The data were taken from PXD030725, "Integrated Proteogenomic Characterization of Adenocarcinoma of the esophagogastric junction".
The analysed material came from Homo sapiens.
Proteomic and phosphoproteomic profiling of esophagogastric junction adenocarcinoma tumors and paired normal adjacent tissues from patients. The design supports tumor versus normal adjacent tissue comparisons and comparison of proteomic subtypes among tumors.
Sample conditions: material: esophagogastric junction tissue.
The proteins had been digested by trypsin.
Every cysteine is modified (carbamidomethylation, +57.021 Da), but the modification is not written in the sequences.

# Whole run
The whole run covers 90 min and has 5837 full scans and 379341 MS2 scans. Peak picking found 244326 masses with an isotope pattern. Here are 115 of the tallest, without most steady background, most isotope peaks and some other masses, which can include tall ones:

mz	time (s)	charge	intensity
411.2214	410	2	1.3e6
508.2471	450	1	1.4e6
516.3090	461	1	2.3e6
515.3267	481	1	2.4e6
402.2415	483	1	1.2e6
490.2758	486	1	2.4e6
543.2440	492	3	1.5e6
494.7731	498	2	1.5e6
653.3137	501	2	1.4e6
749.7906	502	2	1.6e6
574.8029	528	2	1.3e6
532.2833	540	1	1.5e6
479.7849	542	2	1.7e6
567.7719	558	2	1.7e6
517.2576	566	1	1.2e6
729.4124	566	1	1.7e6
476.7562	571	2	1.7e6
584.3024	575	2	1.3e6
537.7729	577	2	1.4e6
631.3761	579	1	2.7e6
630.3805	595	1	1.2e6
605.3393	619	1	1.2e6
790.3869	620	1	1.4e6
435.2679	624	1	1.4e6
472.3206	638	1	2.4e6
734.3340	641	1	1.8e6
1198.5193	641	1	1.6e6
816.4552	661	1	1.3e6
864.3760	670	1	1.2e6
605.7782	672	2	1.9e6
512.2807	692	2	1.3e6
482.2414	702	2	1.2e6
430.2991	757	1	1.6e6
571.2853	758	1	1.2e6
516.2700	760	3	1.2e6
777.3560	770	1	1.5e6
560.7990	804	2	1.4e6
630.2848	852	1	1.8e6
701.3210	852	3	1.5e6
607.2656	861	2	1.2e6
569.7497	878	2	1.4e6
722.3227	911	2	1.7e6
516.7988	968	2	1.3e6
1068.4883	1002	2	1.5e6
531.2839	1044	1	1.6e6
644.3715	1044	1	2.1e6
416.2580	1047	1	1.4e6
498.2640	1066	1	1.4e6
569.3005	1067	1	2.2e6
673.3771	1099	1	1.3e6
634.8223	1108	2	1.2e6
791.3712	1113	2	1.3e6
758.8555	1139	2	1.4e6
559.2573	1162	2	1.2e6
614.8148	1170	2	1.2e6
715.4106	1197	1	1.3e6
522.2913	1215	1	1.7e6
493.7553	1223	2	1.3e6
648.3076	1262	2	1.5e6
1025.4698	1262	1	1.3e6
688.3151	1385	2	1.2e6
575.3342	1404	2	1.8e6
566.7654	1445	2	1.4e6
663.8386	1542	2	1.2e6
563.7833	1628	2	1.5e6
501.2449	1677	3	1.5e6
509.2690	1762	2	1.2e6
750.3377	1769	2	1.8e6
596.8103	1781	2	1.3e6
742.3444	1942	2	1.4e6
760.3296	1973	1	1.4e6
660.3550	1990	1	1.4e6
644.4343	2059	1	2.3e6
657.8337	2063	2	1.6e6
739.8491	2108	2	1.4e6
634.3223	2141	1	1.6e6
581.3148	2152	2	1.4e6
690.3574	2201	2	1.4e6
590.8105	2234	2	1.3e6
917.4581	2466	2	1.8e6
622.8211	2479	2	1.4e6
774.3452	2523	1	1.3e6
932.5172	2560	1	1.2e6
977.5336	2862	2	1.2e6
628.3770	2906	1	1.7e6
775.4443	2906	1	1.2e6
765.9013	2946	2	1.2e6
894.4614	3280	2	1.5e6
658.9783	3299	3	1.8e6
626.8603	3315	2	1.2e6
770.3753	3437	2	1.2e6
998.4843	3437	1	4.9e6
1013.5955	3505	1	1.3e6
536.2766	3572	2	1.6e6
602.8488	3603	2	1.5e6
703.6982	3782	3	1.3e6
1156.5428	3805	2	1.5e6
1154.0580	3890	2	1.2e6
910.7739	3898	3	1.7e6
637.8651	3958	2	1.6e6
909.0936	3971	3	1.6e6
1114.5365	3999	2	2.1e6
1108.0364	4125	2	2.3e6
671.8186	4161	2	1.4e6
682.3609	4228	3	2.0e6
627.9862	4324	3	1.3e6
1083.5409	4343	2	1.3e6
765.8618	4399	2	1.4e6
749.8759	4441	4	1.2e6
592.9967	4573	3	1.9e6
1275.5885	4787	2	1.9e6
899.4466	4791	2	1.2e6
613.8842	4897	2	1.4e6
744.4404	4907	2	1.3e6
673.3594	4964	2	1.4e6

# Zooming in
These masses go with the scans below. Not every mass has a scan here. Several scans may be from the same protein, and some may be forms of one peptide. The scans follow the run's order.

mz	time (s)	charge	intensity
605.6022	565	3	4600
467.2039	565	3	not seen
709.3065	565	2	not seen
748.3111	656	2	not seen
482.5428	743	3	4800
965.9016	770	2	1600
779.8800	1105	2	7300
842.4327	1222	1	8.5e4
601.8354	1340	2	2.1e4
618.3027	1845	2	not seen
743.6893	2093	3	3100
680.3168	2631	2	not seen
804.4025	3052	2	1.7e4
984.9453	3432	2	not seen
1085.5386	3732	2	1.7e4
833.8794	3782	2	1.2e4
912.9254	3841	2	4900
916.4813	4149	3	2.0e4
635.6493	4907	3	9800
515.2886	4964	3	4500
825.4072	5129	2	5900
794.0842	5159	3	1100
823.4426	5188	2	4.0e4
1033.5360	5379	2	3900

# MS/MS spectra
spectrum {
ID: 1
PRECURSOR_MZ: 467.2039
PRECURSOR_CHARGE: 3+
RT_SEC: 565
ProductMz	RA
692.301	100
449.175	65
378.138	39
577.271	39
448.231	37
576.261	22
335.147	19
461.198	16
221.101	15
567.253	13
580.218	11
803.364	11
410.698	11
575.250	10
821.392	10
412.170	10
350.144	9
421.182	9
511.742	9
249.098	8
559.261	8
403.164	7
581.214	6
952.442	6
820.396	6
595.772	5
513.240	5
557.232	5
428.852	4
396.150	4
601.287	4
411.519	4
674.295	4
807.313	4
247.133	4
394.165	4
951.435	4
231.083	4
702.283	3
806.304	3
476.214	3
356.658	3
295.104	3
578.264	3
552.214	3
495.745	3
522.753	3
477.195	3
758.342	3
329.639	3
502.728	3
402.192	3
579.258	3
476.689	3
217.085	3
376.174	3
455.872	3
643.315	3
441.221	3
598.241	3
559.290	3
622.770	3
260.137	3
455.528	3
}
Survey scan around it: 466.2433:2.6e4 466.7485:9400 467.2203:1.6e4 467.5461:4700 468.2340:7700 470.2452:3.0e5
Fragment annotation: y2+ 335.147, y3+ 448.231, y4+ 577.271, y5+ 692.301, y6+ 820.396, y6++ 410.698, y7+ 951.435, y7++ 476.214, y8++ 511.742, y9++ 576.261, b2+ 249.098, b3+ 378.138, b4+ 449.175, b5+ 580.218, b7++ 412.170, b8++ 476.689, y4-H2O+ 559.261, y5-H2O+ 674.295, y6-NH3+ 803.364, y6-NH3++ 402.192, y8-H2O++ 502.728, y9-H2O++ 567.253, b2-H2O+ 231.083, b7-NH3+ 806.304, b7-H2O++ 403.164, a2+ 221.101, a3+ 350.144, a4+ 421.182, p-H2O+++ 461.198, b8++ M+1 477.195
Best match: E(-h2o)HEAMKDELCR
Estimated confidence: 65%
Competing matches: EHE(-h2o)AMKDELCR (confidence 15%); anything else (confidence 20%)
From: Microfibrillar-associated protein 5 (MFAP5, Q13361), if the peptide is right

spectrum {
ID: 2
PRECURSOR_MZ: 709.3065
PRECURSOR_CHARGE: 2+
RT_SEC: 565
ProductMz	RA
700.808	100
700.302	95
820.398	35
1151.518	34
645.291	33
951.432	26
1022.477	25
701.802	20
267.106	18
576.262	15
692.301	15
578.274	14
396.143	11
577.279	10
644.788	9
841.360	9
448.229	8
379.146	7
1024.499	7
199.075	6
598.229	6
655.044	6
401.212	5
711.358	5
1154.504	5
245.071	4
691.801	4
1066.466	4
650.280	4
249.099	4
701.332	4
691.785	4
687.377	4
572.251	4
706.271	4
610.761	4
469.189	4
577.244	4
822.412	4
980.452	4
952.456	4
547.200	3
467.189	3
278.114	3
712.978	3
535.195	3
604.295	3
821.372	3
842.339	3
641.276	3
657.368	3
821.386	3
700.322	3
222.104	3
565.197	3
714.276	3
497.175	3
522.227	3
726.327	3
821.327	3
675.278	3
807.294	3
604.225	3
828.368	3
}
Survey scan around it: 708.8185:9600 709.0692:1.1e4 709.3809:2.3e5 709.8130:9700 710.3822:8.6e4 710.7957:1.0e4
Fragment annotation: y3+ 448.229, y4+ 577.279, y5+ 692.301, y6+ 820.398, y7+ 951.432, y8+ 1022.477, y9+ 1151.518, y9++ 576.262, y10++ 644.788, b2+ 267.106, b4+ 467.189, b5+ 598.229, b6+ 726.327, b7+ 841.360, y5-NH3+ 675.278, b2-H2O+ 249.099, b9-NH3+ 1066.466, p-H2O++ 700.302, p-NH3++ 700.808, int. HEAM 469.189
Best match: EHEAMKDELCR
Estimated confidence: 99%
From: Microfibrillar-associated protein 5 (MFAP5, Q13361)

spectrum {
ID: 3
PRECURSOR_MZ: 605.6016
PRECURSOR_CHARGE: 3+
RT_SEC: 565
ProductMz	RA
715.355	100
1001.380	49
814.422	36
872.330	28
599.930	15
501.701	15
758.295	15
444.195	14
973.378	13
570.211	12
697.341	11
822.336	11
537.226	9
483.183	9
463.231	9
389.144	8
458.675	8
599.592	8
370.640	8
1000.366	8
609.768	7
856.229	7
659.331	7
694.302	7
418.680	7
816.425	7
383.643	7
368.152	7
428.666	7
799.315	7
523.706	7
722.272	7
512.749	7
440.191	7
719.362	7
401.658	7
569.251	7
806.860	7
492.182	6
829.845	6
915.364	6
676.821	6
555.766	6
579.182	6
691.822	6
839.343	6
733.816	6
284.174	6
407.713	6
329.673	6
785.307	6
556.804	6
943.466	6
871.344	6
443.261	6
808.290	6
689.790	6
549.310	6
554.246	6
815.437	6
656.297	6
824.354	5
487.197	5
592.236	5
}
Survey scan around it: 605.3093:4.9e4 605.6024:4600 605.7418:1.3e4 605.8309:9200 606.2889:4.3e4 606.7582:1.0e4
Fragment annotation: y2+ 284.174, y3+ 444.195, y5++ 329.673, y6+ 715.355, y7+ 814.422, y7++ 407.713, y8+ 943.466, y12++ 691.822, y14++ 806.860, b5+ 570.211, b7+ 758.295, b8+ 872.330, b9+ 1001.380, y6-H2O+ 697.341, y8-H2O++ 463.231, b7-H2O++ 370.640, b9-H2O++ 492.182, a9+ 973.378, p-H2O+++ 599.592, p-NH3+++ 599.930, int. HSTN 440.191, int. DTEH 483.183
Best match: SDTEHSTNEVGTLCHK
Estimated confidence: 99%
From: Oxidation resistance protein 1 (OXR1, Q8N573)

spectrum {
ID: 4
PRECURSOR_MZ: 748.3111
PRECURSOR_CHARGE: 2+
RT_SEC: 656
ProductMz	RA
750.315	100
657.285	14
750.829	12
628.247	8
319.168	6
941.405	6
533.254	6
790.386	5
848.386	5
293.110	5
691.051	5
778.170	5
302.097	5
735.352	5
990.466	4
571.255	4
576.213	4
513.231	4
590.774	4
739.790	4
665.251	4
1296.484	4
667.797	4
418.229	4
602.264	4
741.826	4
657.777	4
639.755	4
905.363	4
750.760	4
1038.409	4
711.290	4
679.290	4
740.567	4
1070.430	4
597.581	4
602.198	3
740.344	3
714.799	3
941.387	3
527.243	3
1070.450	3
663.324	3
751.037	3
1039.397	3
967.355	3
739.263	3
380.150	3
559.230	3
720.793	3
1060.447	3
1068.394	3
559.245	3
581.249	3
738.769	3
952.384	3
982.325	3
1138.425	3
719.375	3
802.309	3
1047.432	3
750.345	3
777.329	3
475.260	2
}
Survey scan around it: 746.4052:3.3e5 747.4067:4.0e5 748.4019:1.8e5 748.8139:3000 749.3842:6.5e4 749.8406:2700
Fragment annotation: y3+ 319.168, y5+ 475.260, y13++ 602.264, b2+ 293.110, b3+ 380.150, y14-H2O++ 657.777
Best match: YESGPDGGEEGVSGR
Estimated confidence: 90%
From: a variant or close relative of Kinesin light chain 1 (KLC1, Q07866)

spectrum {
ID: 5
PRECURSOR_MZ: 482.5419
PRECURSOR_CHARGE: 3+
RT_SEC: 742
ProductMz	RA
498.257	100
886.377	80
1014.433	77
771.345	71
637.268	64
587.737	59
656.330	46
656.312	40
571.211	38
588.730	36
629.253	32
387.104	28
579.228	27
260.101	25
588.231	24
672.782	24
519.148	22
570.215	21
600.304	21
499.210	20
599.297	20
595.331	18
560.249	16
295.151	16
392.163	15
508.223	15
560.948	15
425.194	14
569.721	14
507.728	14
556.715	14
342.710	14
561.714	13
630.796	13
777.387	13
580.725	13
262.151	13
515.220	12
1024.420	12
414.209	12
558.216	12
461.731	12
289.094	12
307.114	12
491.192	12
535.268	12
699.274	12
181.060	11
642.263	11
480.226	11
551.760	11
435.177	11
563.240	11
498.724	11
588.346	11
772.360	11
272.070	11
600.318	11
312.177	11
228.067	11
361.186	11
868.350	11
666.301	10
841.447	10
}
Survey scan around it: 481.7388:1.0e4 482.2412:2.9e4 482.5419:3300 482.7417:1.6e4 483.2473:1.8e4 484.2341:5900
Fragment annotation: y2+ 312.177, y3+ 498.257, y4+ 599.297, y5+ 656.330, y6+ 771.345, y7+ 886.377, y8+ 1014.433, y8++ 507.728, y9++ 587.737, y9+++ 392.163, y10++ 637.268, y11++ 672.782, b5+ 560.249, y2-NH3+ 295.151, y7-NH3++ 435.177, y8-H2O++ 498.724, y8-NH3++ 499.210, y9-NH3++ 579.228, int. CQ 289.094, int. TWH 425.194, int. CQDD 519.148
Best match: TAVCQDDGTWHR
Estimated confidence: 99%
From: Complement C1r subcomponent (C1R, P00736)

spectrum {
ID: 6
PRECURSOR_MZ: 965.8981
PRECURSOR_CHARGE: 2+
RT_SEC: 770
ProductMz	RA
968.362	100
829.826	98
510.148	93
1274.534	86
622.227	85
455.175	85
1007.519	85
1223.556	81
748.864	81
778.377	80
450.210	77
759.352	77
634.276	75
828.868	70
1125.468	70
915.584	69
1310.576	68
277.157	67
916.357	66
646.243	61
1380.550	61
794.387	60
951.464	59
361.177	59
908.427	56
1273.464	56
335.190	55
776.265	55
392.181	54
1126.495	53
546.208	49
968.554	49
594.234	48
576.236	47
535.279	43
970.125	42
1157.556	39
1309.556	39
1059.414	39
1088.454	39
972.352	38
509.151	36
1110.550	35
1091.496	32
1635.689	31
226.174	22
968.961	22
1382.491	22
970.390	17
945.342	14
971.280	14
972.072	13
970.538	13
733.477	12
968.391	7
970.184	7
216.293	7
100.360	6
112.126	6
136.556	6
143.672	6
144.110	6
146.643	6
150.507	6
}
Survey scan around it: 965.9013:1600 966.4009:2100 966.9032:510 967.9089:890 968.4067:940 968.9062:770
Fragment annotation: y3+ 335.190, y4+ 450.210, y7+ 794.387, y10+ 1125.468, y12+ 1309.556, b4+ 509.151, b5+ 622.227, b12+ 1380.550, y15-NH3+ 1635.689, a5+ 594.234
Best match: YDDDISPSEDKDTDSTK
Estimated confidence: 90%
From: Kinesin light chain 1 (KLC1, Q07866)

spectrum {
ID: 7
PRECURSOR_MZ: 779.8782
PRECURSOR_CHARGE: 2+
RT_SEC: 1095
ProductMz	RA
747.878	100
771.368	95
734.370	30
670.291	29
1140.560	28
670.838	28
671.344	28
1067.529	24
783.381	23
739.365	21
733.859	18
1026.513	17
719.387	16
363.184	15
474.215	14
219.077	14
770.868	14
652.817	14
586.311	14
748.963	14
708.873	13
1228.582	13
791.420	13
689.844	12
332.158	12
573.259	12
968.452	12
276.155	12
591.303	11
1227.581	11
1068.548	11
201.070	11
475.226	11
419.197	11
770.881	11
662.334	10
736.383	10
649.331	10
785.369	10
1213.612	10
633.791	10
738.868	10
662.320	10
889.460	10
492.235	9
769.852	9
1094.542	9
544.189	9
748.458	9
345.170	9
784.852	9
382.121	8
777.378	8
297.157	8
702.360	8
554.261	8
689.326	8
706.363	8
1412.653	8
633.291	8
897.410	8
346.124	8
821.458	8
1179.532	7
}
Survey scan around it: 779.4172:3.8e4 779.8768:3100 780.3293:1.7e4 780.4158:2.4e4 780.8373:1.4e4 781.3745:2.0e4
Fragment annotation: y2+ 276.155, y3+ 363.184, y4+ 492.235, y5+ 591.303, y6+ 662.334, y8+ 889.460, y9+ 1026.513, y10+ 1140.560, y11+ 1227.581, y12++ 670.838, y13++ 706.363, b2+ 219.077, b3+ 332.158, b4+ 419.197, b6+ 670.291, b7+ 783.381, b8+ 897.410, b9+ 968.452, b10+ 1067.529, b13+ 1412.653, y3-H2O+ 345.170, y4-H2O+ 474.215, b2-H2O+ 201.070, b11-NH3+ 1179.532, b12-H2O++ 633.291, b12-NH3++ 633.791, p-CH4SO++ 747.878, p-H2O++ 770.881, p-NH3++ 771.368, int. ESE 346.124, y12++ M+1 671.344, y11+ M+1 1228.582
Best match: M(ox)ALSNHLNAVESEK
Estimated confidence: 99%
From: Kinesin light chain 1 (KLC1, Q07866)

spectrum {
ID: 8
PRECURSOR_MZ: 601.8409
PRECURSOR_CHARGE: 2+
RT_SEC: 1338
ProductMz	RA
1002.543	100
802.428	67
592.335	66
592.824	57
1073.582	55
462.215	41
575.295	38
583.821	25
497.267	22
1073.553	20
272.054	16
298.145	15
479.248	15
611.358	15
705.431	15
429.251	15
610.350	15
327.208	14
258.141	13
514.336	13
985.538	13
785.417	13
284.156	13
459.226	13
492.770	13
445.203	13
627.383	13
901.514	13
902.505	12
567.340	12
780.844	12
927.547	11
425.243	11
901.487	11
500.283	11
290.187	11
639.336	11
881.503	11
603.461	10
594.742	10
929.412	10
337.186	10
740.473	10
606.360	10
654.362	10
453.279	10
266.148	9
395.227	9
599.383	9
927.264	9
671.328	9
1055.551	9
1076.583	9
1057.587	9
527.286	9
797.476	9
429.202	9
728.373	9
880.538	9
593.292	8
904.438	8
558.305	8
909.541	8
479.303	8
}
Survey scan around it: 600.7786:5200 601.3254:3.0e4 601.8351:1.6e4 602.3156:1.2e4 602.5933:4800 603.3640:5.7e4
Fragment annotation: no assignments
Best match: no peptide assigned

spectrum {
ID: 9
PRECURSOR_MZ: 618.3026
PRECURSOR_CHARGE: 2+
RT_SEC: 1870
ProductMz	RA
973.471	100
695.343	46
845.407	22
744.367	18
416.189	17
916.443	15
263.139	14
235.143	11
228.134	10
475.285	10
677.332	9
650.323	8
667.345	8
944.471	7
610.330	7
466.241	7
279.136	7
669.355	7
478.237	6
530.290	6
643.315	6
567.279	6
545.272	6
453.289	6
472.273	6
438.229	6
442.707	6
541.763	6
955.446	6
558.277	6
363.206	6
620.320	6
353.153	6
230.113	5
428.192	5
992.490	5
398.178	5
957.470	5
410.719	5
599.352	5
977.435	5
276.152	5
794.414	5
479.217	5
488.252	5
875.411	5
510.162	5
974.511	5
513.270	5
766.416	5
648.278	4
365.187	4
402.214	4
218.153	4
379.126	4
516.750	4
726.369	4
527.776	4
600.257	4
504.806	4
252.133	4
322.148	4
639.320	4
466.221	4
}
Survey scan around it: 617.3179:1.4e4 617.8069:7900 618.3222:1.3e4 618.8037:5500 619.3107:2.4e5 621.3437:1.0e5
Fragment annotation: y2+ 279.136, y3+ 416.189, y5+ 643.315, y6+ 744.367, y7+ 845.407, y8+ 916.443, y9+ 973.471, b2+ 263.139, b9+ 957.470, b10++ 527.776, y3-H2O+ 398.178, y6-H2O+ 726.369, y9-H2O+ 955.446, y9-H2O++ 478.237, a2+ 235.143, int. NI 228.134, int. GAT 230.113, int. TNIH 466.241
Best match: YVGATTNIHPY
Estimated confidence: 99%
From: 1-phosphatidylinositol 4,5-bisphosphate phosphodiesterase beta-4 (PLCB4, Q15147)

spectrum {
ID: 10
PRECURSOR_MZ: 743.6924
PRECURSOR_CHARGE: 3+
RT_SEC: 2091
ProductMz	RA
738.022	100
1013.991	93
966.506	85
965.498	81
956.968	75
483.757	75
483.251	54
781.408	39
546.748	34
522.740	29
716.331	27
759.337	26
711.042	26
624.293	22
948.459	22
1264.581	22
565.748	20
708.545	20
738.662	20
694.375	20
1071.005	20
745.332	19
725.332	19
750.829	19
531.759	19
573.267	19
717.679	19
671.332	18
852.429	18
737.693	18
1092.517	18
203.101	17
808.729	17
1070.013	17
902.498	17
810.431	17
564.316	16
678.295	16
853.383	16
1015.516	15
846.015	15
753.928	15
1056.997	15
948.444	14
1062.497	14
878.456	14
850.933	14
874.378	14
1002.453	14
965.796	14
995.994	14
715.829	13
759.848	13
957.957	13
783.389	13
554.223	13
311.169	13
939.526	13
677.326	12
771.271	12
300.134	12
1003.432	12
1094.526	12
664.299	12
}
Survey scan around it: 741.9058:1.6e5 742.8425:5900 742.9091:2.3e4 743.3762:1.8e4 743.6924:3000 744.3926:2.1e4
Fragment annotation: y6+ 694.375, y7+ 781.408, y9+ 965.498, y9++ 483.251, y16++ 850.933, y18++ 956.968, y19++ 1013.991, b2+ 203.101, b10+ 1092.517, b10++ 546.748, b12+ 1264.581, y18-NH3++ 948.459, b11-H2O++ 573.267, b12-NH3++ 624.293, b14-H2O++ 715.829, b14-NH3++ 716.331, b15-H2O++ 759.337, b15-NH3++ 759.848, p-H2O+++ 737.693, p-NH3+++ 738.022, y9+ M+1 966.506
Best match: TTNPDVHPTEATPSSTFTGIR
Estimated confidence: 85%
Competing matches: anything else (confidence 15%)
From: Oxidation resistance protein 1 (OXR1, Q8N573)

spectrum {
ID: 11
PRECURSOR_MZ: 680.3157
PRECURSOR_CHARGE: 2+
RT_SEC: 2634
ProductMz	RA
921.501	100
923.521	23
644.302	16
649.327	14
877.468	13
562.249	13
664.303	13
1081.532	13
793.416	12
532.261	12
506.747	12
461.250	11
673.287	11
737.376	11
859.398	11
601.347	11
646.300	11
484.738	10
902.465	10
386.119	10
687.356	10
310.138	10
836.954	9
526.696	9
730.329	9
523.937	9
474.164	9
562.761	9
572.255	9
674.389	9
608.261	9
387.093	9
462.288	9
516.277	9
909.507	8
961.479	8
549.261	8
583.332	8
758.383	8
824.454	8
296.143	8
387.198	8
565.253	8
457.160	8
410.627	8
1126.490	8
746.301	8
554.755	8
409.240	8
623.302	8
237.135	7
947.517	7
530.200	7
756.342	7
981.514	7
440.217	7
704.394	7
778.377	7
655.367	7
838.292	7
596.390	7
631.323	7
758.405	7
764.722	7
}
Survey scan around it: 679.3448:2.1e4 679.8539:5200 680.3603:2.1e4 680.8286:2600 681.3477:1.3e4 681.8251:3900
Fragment annotation: y4+ 462.288, y7+ 824.454, y8+ 921.501, y8++ 461.250, y9+ 1081.532, y9-H2O++ 532.261
Best match: DYCPTNFTTLK
Estimated confidence: 90%
From: SH3 domain-binding protein 4 (SH3BP4, Q9P0V3)

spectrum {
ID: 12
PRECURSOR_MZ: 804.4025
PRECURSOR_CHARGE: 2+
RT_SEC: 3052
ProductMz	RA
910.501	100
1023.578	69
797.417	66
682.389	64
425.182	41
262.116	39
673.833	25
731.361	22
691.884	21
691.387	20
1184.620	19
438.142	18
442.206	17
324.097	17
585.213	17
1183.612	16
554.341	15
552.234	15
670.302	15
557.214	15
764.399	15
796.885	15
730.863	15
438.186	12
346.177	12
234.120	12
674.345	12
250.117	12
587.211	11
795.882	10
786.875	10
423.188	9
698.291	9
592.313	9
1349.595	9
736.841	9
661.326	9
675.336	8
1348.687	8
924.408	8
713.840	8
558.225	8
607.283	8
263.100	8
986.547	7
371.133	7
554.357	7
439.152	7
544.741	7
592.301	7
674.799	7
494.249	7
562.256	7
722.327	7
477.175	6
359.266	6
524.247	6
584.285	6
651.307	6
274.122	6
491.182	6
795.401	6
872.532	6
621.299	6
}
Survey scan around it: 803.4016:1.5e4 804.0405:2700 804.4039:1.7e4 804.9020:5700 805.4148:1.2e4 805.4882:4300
Fragment annotation: y3+ 359.266, y6+ 682.389, y7+ 797.417, y8+ 910.501, y9+ 1023.578, y10+ 1183.612, y10++ 592.313, y11++ 673.833, y12++ 730.863, b2+ 262.116, b3+ 425.182, b4+ 585.213, b5+ 698.291, b11++ 674.799, b12-H2O++ 722.327, a2+ 234.120, a4+ 557.214, a5+ 670.302, p-H2O++ 795.401, p-NH3++ 795.882, int. CI 274.122, int. NYC 438.142, y12++ M+1 731.361, y10+ M+1 1184.620
Best match: FNYCILDEGHVIK
Estimated confidence: 99%
From: TATA-binding protein-associated factor 172 (BTAF1, O14981)

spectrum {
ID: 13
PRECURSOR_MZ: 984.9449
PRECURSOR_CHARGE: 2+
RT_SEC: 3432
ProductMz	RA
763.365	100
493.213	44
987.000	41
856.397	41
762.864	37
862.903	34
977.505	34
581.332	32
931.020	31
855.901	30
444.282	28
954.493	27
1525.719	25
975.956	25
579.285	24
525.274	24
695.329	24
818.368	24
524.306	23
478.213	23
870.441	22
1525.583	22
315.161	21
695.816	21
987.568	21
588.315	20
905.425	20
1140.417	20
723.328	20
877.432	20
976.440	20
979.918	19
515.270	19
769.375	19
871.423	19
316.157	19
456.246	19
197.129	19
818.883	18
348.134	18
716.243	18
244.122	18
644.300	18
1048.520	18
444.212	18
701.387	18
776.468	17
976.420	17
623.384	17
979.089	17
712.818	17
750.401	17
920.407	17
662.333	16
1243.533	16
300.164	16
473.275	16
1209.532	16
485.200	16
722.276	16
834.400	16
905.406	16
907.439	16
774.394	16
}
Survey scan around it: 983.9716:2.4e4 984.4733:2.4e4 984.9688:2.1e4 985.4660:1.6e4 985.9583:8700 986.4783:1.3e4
Fragment annotation: y4+ 444.282, y5+ 581.332, y12++ 695.329, b4+ 493.213, b13+ 1525.583, p-NH3++ 976.420
Best match: MDVFSQNMFCAGHPSLK
Estimated confidence: 90%
From: Complement C1r subcomponent (C1R, P00736)

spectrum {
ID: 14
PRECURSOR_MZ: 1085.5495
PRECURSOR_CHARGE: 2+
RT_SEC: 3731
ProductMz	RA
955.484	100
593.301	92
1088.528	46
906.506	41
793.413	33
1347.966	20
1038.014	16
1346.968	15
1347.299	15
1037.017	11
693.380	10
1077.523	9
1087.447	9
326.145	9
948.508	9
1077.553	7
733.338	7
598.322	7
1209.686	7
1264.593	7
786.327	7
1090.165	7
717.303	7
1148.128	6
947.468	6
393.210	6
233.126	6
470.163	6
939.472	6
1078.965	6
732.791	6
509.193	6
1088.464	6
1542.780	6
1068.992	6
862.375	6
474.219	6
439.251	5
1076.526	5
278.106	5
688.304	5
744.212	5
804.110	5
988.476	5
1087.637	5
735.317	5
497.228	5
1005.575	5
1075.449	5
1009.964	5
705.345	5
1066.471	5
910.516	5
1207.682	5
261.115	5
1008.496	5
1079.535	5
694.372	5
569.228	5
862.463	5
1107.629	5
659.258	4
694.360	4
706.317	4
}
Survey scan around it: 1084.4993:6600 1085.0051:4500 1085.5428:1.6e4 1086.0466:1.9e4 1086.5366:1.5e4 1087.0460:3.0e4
Fragment annotation: y5+ 593.301, y7+ 793.413, y8+ 906.506, y9+ 1005.575, y11+ 1207.682, y17++ 955.484, y18++ 1037.017, b6+ 733.338, b7+ 862.375, b11+ 1264.593, b5-NH3+ 569.228, a2+ 233.126, p-H2O++ 1076.526, int. PNN 326.145
Best match: PYPNNFETTTVITVPTGYR
Estimated confidence: 99%
From: Complement C1r subcomponent (C1R, P00736)

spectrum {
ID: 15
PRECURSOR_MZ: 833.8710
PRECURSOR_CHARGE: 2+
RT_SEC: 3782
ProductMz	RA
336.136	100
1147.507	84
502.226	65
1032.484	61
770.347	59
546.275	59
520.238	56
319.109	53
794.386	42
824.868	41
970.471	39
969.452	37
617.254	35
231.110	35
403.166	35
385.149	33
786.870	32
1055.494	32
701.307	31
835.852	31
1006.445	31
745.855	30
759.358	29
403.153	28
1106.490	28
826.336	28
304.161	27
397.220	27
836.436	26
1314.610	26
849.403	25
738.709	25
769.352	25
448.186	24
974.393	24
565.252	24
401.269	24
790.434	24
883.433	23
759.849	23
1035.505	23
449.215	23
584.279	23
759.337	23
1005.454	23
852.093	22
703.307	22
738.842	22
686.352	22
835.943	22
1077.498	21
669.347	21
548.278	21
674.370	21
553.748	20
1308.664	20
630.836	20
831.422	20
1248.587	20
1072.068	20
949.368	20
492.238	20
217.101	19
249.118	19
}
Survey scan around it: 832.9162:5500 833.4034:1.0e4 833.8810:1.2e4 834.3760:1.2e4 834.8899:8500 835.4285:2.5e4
Fragment annotation: y2+ 336.136, y3+ 449.215, y4+ 546.275, y5+ 674.370, y8+ 1032.484, y9+ 1147.507, y13++ 769.352, b5+ 520.238, b13++ 759.358, y9-H2O++ 565.252, b4-H2O+ 403.166, b5-H2O+ 502.226, b6-H2O+ 617.254, a2+ 249.118, p-H2O++ 824.868, int. PIW 397.220
Best match: EFGSVDDENKPIWM
Estimated confidence: 99%
From: Kinesin light chain 1 (KLC1, Q07866)

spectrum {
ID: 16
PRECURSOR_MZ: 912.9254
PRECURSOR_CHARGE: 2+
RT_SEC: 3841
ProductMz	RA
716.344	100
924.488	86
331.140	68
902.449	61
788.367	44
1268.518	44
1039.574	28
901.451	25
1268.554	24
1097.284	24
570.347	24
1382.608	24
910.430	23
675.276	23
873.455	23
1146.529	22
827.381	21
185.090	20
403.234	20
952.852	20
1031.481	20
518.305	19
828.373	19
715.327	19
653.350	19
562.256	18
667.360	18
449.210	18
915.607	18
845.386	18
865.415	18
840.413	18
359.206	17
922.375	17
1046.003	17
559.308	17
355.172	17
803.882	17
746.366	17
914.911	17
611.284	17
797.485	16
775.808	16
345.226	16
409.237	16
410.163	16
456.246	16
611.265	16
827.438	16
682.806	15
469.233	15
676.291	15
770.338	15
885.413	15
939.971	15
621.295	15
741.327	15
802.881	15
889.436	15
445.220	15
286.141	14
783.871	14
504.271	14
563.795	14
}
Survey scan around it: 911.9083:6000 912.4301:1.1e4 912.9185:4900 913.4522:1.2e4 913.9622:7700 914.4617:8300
Fragment annotation: y4+ 504.271, y6+ 716.344, y7+ 845.386, y10+ 1268.518, b3+ 331.140, y7-H2O+ 827.381, y7-NH3+ 828.373, y11-NH3++ 682.806, y13-H2O++ 802.881
Best match: AMQIIEMYEPDEDLK
Estimated confidence: 90%
From: 1-phosphatidylinositol 4,5-bisphosphate phosphodiesterase beta-4 (PLCB4, Q15147)

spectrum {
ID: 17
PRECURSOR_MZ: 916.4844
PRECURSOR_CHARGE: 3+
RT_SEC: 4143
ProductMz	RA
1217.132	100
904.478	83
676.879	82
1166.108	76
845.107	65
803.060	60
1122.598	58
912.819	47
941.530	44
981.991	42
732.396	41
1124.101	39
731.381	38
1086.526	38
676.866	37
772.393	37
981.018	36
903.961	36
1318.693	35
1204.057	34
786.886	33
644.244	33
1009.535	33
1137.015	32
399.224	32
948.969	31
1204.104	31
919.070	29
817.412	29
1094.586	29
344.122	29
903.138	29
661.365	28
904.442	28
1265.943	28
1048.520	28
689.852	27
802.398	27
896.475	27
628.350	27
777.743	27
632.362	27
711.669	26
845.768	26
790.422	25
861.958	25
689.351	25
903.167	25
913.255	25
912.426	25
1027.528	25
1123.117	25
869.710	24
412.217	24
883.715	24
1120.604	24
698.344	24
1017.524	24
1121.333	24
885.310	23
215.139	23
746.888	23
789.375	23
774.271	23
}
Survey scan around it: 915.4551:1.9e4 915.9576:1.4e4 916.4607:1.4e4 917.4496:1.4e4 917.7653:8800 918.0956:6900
Fragment annotation: y9+ 941.530, y12++ 628.350, y13++ 676.879, y21++ 1122.598, y22++ 1166.108, y24+++ 845.107, b2+ 215.139, b14++ 746.888, b17++ 903.961, b4-H2O+ 399.224, b13-H2O++ 689.351, b13-NH3++ 689.852, int. PLNS 412.217
Best match: LTTTSGVQDELHLPLNSPLPGSELTK
Estimated confidence: 90%
From: Integrator complex subunit 6 (INTS6, Q9UL03)

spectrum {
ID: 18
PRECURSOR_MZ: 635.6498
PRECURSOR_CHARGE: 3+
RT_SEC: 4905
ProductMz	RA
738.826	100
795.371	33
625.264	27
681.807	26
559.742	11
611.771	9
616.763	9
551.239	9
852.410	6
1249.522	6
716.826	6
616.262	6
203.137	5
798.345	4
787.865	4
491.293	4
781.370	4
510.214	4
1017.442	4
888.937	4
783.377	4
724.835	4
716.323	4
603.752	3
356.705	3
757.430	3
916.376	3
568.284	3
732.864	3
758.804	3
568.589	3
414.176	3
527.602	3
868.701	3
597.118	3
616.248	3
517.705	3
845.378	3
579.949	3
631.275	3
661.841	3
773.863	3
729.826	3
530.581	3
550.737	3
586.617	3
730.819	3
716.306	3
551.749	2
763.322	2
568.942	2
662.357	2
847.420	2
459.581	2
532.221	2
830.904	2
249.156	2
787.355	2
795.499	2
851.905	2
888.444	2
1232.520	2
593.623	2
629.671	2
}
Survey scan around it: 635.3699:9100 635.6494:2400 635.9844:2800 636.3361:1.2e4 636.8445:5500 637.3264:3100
Fragment annotation: y2+ 203.137, b10+ 1017.442, b11++ 559.742, b12+ 1249.522, b12++ 625.264, b13++ 681.807, b14++ 738.826, b15++ 795.371, b16++ 851.905, b11-H2O++ 550.737, b12-H2O++ 616.262, b14-H2O++ 729.826
Best match: TSGHDHPDVATMLNILAL
Estimated confidence: 90%
From: Kinesin light chain 1 (KLC1, Q07866) (or a close relative)

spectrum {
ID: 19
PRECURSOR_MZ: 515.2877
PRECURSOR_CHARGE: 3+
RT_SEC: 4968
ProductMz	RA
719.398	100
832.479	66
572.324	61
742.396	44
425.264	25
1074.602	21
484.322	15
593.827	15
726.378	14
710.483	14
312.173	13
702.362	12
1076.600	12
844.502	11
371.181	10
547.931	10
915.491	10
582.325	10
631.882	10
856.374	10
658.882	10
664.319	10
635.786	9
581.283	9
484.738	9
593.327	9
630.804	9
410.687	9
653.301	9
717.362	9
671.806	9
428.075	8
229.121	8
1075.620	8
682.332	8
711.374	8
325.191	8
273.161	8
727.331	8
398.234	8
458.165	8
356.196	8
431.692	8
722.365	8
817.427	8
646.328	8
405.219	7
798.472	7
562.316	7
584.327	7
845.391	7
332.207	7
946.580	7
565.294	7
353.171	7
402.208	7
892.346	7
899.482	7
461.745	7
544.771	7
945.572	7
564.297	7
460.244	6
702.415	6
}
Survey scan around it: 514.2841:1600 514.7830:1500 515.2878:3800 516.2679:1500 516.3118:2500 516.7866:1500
Fragment annotation: y2+ 312.173, y3+ 425.264, y4+ 572.324, y5+ 719.398, y6+ 832.479, y7+ 945.572, y8+ 1074.602, b2+ 229.121, y5-NH3+ 702.362, y9-NH3++ 593.327, b5-H2O+ 581.283, y7+ M+1 946.580
Best match: EVLQELIFFLHR
Estimated confidence: 99%
From: Cullin-7 (CUL7, Q14999)

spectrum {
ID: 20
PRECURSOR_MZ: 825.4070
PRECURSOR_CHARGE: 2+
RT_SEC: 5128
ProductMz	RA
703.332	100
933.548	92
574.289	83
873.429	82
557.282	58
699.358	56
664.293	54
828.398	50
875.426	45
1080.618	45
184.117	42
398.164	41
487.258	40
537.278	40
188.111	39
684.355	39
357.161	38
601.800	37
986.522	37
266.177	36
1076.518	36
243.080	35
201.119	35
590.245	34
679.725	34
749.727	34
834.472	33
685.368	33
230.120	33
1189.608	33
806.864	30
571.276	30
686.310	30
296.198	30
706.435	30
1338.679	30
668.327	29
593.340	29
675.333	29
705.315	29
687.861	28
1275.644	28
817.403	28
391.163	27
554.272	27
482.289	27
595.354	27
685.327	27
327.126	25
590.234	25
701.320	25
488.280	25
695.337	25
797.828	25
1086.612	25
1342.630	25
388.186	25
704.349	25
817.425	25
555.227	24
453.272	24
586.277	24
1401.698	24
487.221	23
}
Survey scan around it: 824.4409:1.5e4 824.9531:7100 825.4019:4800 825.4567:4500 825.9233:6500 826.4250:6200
Fragment annotation: y6+ 664.293, y10+ 1076.518, y11+ 1189.608, b5+ 574.289, b6+ 703.332, b8+ 873.429, b9+ 986.522, b13+ 1401.698, b6-H2O+ 685.327, a6+ 675.333, int. LEML 487.258
Best match: SLEMLELGLSEAQVM
Estimated confidence: 85%
Competing matches: anything else (confidence 15%)
From: Kinesin light chain 1 (KLC1, Q07866)

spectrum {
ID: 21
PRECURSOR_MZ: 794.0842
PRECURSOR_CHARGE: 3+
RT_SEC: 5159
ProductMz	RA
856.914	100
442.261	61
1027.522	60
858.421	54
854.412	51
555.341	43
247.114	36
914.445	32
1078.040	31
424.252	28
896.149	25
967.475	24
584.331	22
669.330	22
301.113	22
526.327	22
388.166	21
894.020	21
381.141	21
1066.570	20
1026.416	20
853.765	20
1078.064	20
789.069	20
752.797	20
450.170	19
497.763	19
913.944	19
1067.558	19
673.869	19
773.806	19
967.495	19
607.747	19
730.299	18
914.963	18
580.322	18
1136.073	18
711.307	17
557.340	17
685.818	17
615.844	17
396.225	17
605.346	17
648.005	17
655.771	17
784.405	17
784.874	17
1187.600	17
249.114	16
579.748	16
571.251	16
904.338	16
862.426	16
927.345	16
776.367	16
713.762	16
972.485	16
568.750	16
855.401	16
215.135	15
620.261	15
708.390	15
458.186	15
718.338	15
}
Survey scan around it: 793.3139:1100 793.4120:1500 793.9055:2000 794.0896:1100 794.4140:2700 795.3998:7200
Fragment annotation: y5+ 669.330, y7+ 854.412, y8+ 967.495, y9+ 1066.570, y15++ 856.914, b4+ 442.261, b4-H2O+ 424.252, int. LGGC 388.166
Best match: LITNILGGCIQMVLGQIEDHR
Estimated confidence: 90%
From: Cullin-7 (CUL7, Q14999)

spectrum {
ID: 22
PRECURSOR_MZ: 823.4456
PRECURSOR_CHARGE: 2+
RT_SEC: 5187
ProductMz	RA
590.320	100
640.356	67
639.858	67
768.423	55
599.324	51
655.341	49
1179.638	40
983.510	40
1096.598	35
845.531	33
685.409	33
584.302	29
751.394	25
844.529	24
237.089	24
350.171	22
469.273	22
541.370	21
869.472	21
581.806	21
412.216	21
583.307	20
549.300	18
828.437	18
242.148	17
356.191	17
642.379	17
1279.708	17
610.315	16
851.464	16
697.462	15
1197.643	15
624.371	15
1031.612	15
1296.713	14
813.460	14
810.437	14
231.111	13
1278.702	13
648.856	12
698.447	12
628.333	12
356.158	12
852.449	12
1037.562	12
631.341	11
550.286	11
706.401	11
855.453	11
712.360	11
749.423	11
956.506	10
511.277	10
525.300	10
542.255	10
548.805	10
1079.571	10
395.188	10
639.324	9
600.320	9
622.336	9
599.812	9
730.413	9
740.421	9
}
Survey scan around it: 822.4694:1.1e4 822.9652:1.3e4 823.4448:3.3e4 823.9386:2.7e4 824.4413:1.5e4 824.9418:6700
Fragment annotation: b2+ 242.148, b3+ 356.191, b4+ 469.273, b5+ 584.302, b6+ 655.341, b7+ 768.423, b7-NH3+ 751.394
Best match: QLNIDALRQNFWK
Estimated confidence: 90%
From: Protein SPMIP1 (SPMIP1, A0A1B0GUX0)

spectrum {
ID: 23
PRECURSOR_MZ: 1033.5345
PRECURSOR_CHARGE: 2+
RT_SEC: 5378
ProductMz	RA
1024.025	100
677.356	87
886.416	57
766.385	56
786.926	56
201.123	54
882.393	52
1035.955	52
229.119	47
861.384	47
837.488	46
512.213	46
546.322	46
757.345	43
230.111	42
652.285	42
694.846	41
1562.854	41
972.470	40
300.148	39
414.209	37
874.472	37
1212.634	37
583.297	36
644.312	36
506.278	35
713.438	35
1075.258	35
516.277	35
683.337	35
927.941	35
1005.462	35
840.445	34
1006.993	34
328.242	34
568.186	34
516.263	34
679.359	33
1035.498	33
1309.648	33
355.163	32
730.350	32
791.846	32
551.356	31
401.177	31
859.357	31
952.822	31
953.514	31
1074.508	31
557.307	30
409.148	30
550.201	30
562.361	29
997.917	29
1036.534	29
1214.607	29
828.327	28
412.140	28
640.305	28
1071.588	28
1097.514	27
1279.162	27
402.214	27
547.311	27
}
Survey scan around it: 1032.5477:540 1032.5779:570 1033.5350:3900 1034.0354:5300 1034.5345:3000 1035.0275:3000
Fragment annotation: no assignments
Best match: unidentified

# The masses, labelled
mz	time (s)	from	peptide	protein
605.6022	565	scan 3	SDTEHSTNEVGTLCHK	OXR1
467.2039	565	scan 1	E(-h2o)HEAMKDELCR (uncertain)	MFAP5, if the peptide is right
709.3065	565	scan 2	EHEAMKDELCR	MFAP5
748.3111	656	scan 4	YESGPDGGEEGVSGR	a variant or close relative of KLC1
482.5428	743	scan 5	TAVCQDDGTWHR	C1R
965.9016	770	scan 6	YDDDISPSEDKDTDSTK	KLC1
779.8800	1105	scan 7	M(ox)ALSNHLNAVESEK	KLC1
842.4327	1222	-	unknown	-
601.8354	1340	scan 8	unknown	-
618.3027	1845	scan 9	YVGATTNIHPY	PLCB4
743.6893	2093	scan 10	TTNPDVHPTEATPSSTFTGIR	OXR1
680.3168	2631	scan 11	DYCPTNFTTLK	SH3BP4
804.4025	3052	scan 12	FNYCILDEGHVIK	BTAF1
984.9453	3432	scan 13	MDVFSQNMFCAGHPSLK	C1R
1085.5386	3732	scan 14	PYPNNFETTTVITVPTGYR	C1R
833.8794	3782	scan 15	EFGSVDDENKPIWM	KLC1
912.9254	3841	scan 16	AMQIIEMYEPDEDLK	PLCB4
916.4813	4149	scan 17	LTTTSGVQDELHLPLNSPLPGSELTK	INTS6
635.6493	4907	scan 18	TSGHDHPDVATMLNILAL	KLC1 (or a close relative)
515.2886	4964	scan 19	EVLQELIFFLHR	CUL7
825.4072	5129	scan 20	SLEMLELGLSEAQVM	KLC1
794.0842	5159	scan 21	LITNILGGCIQMVLGQIEDHR	CUL7
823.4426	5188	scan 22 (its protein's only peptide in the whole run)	QLNIDALRQNFWK	SPMIP1 (rests on one peptide)
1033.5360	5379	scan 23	unknown	-

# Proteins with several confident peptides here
- Scans 3 and 10: 2 peptides of Oxidation resistance protein 1 (OXR1, Q8N573). These scans cover residues 175-195 and 397-412 of its 874 residues.
- Scans 4, 6, 7, 15, 18 and 20: 6 peptides of Kinesin light chain 1 (KLC1, Q07866) or of its close relatives.
- Scans 5, 13 and 14: 3 peptides of Complement C1r subcomponent (C1R, P00736). These scans cover residues 37-55, 355-366 and 630-646 of its 705 residues.
- Scans 9 and 16: 2 peptides of 1-phosphatidylinositol 4,5-bisphosphate phosphodiesterase beta-4 (PLCB4, Q15147). These scans cover residues 268-282 and 554-564 of its 1175 residues.
- Scans 19 and 21: 2 peptides of Cullin-7 (CUL7, Q14999). These scans cover residues 723-734 and 789-809 of its 1698 residues.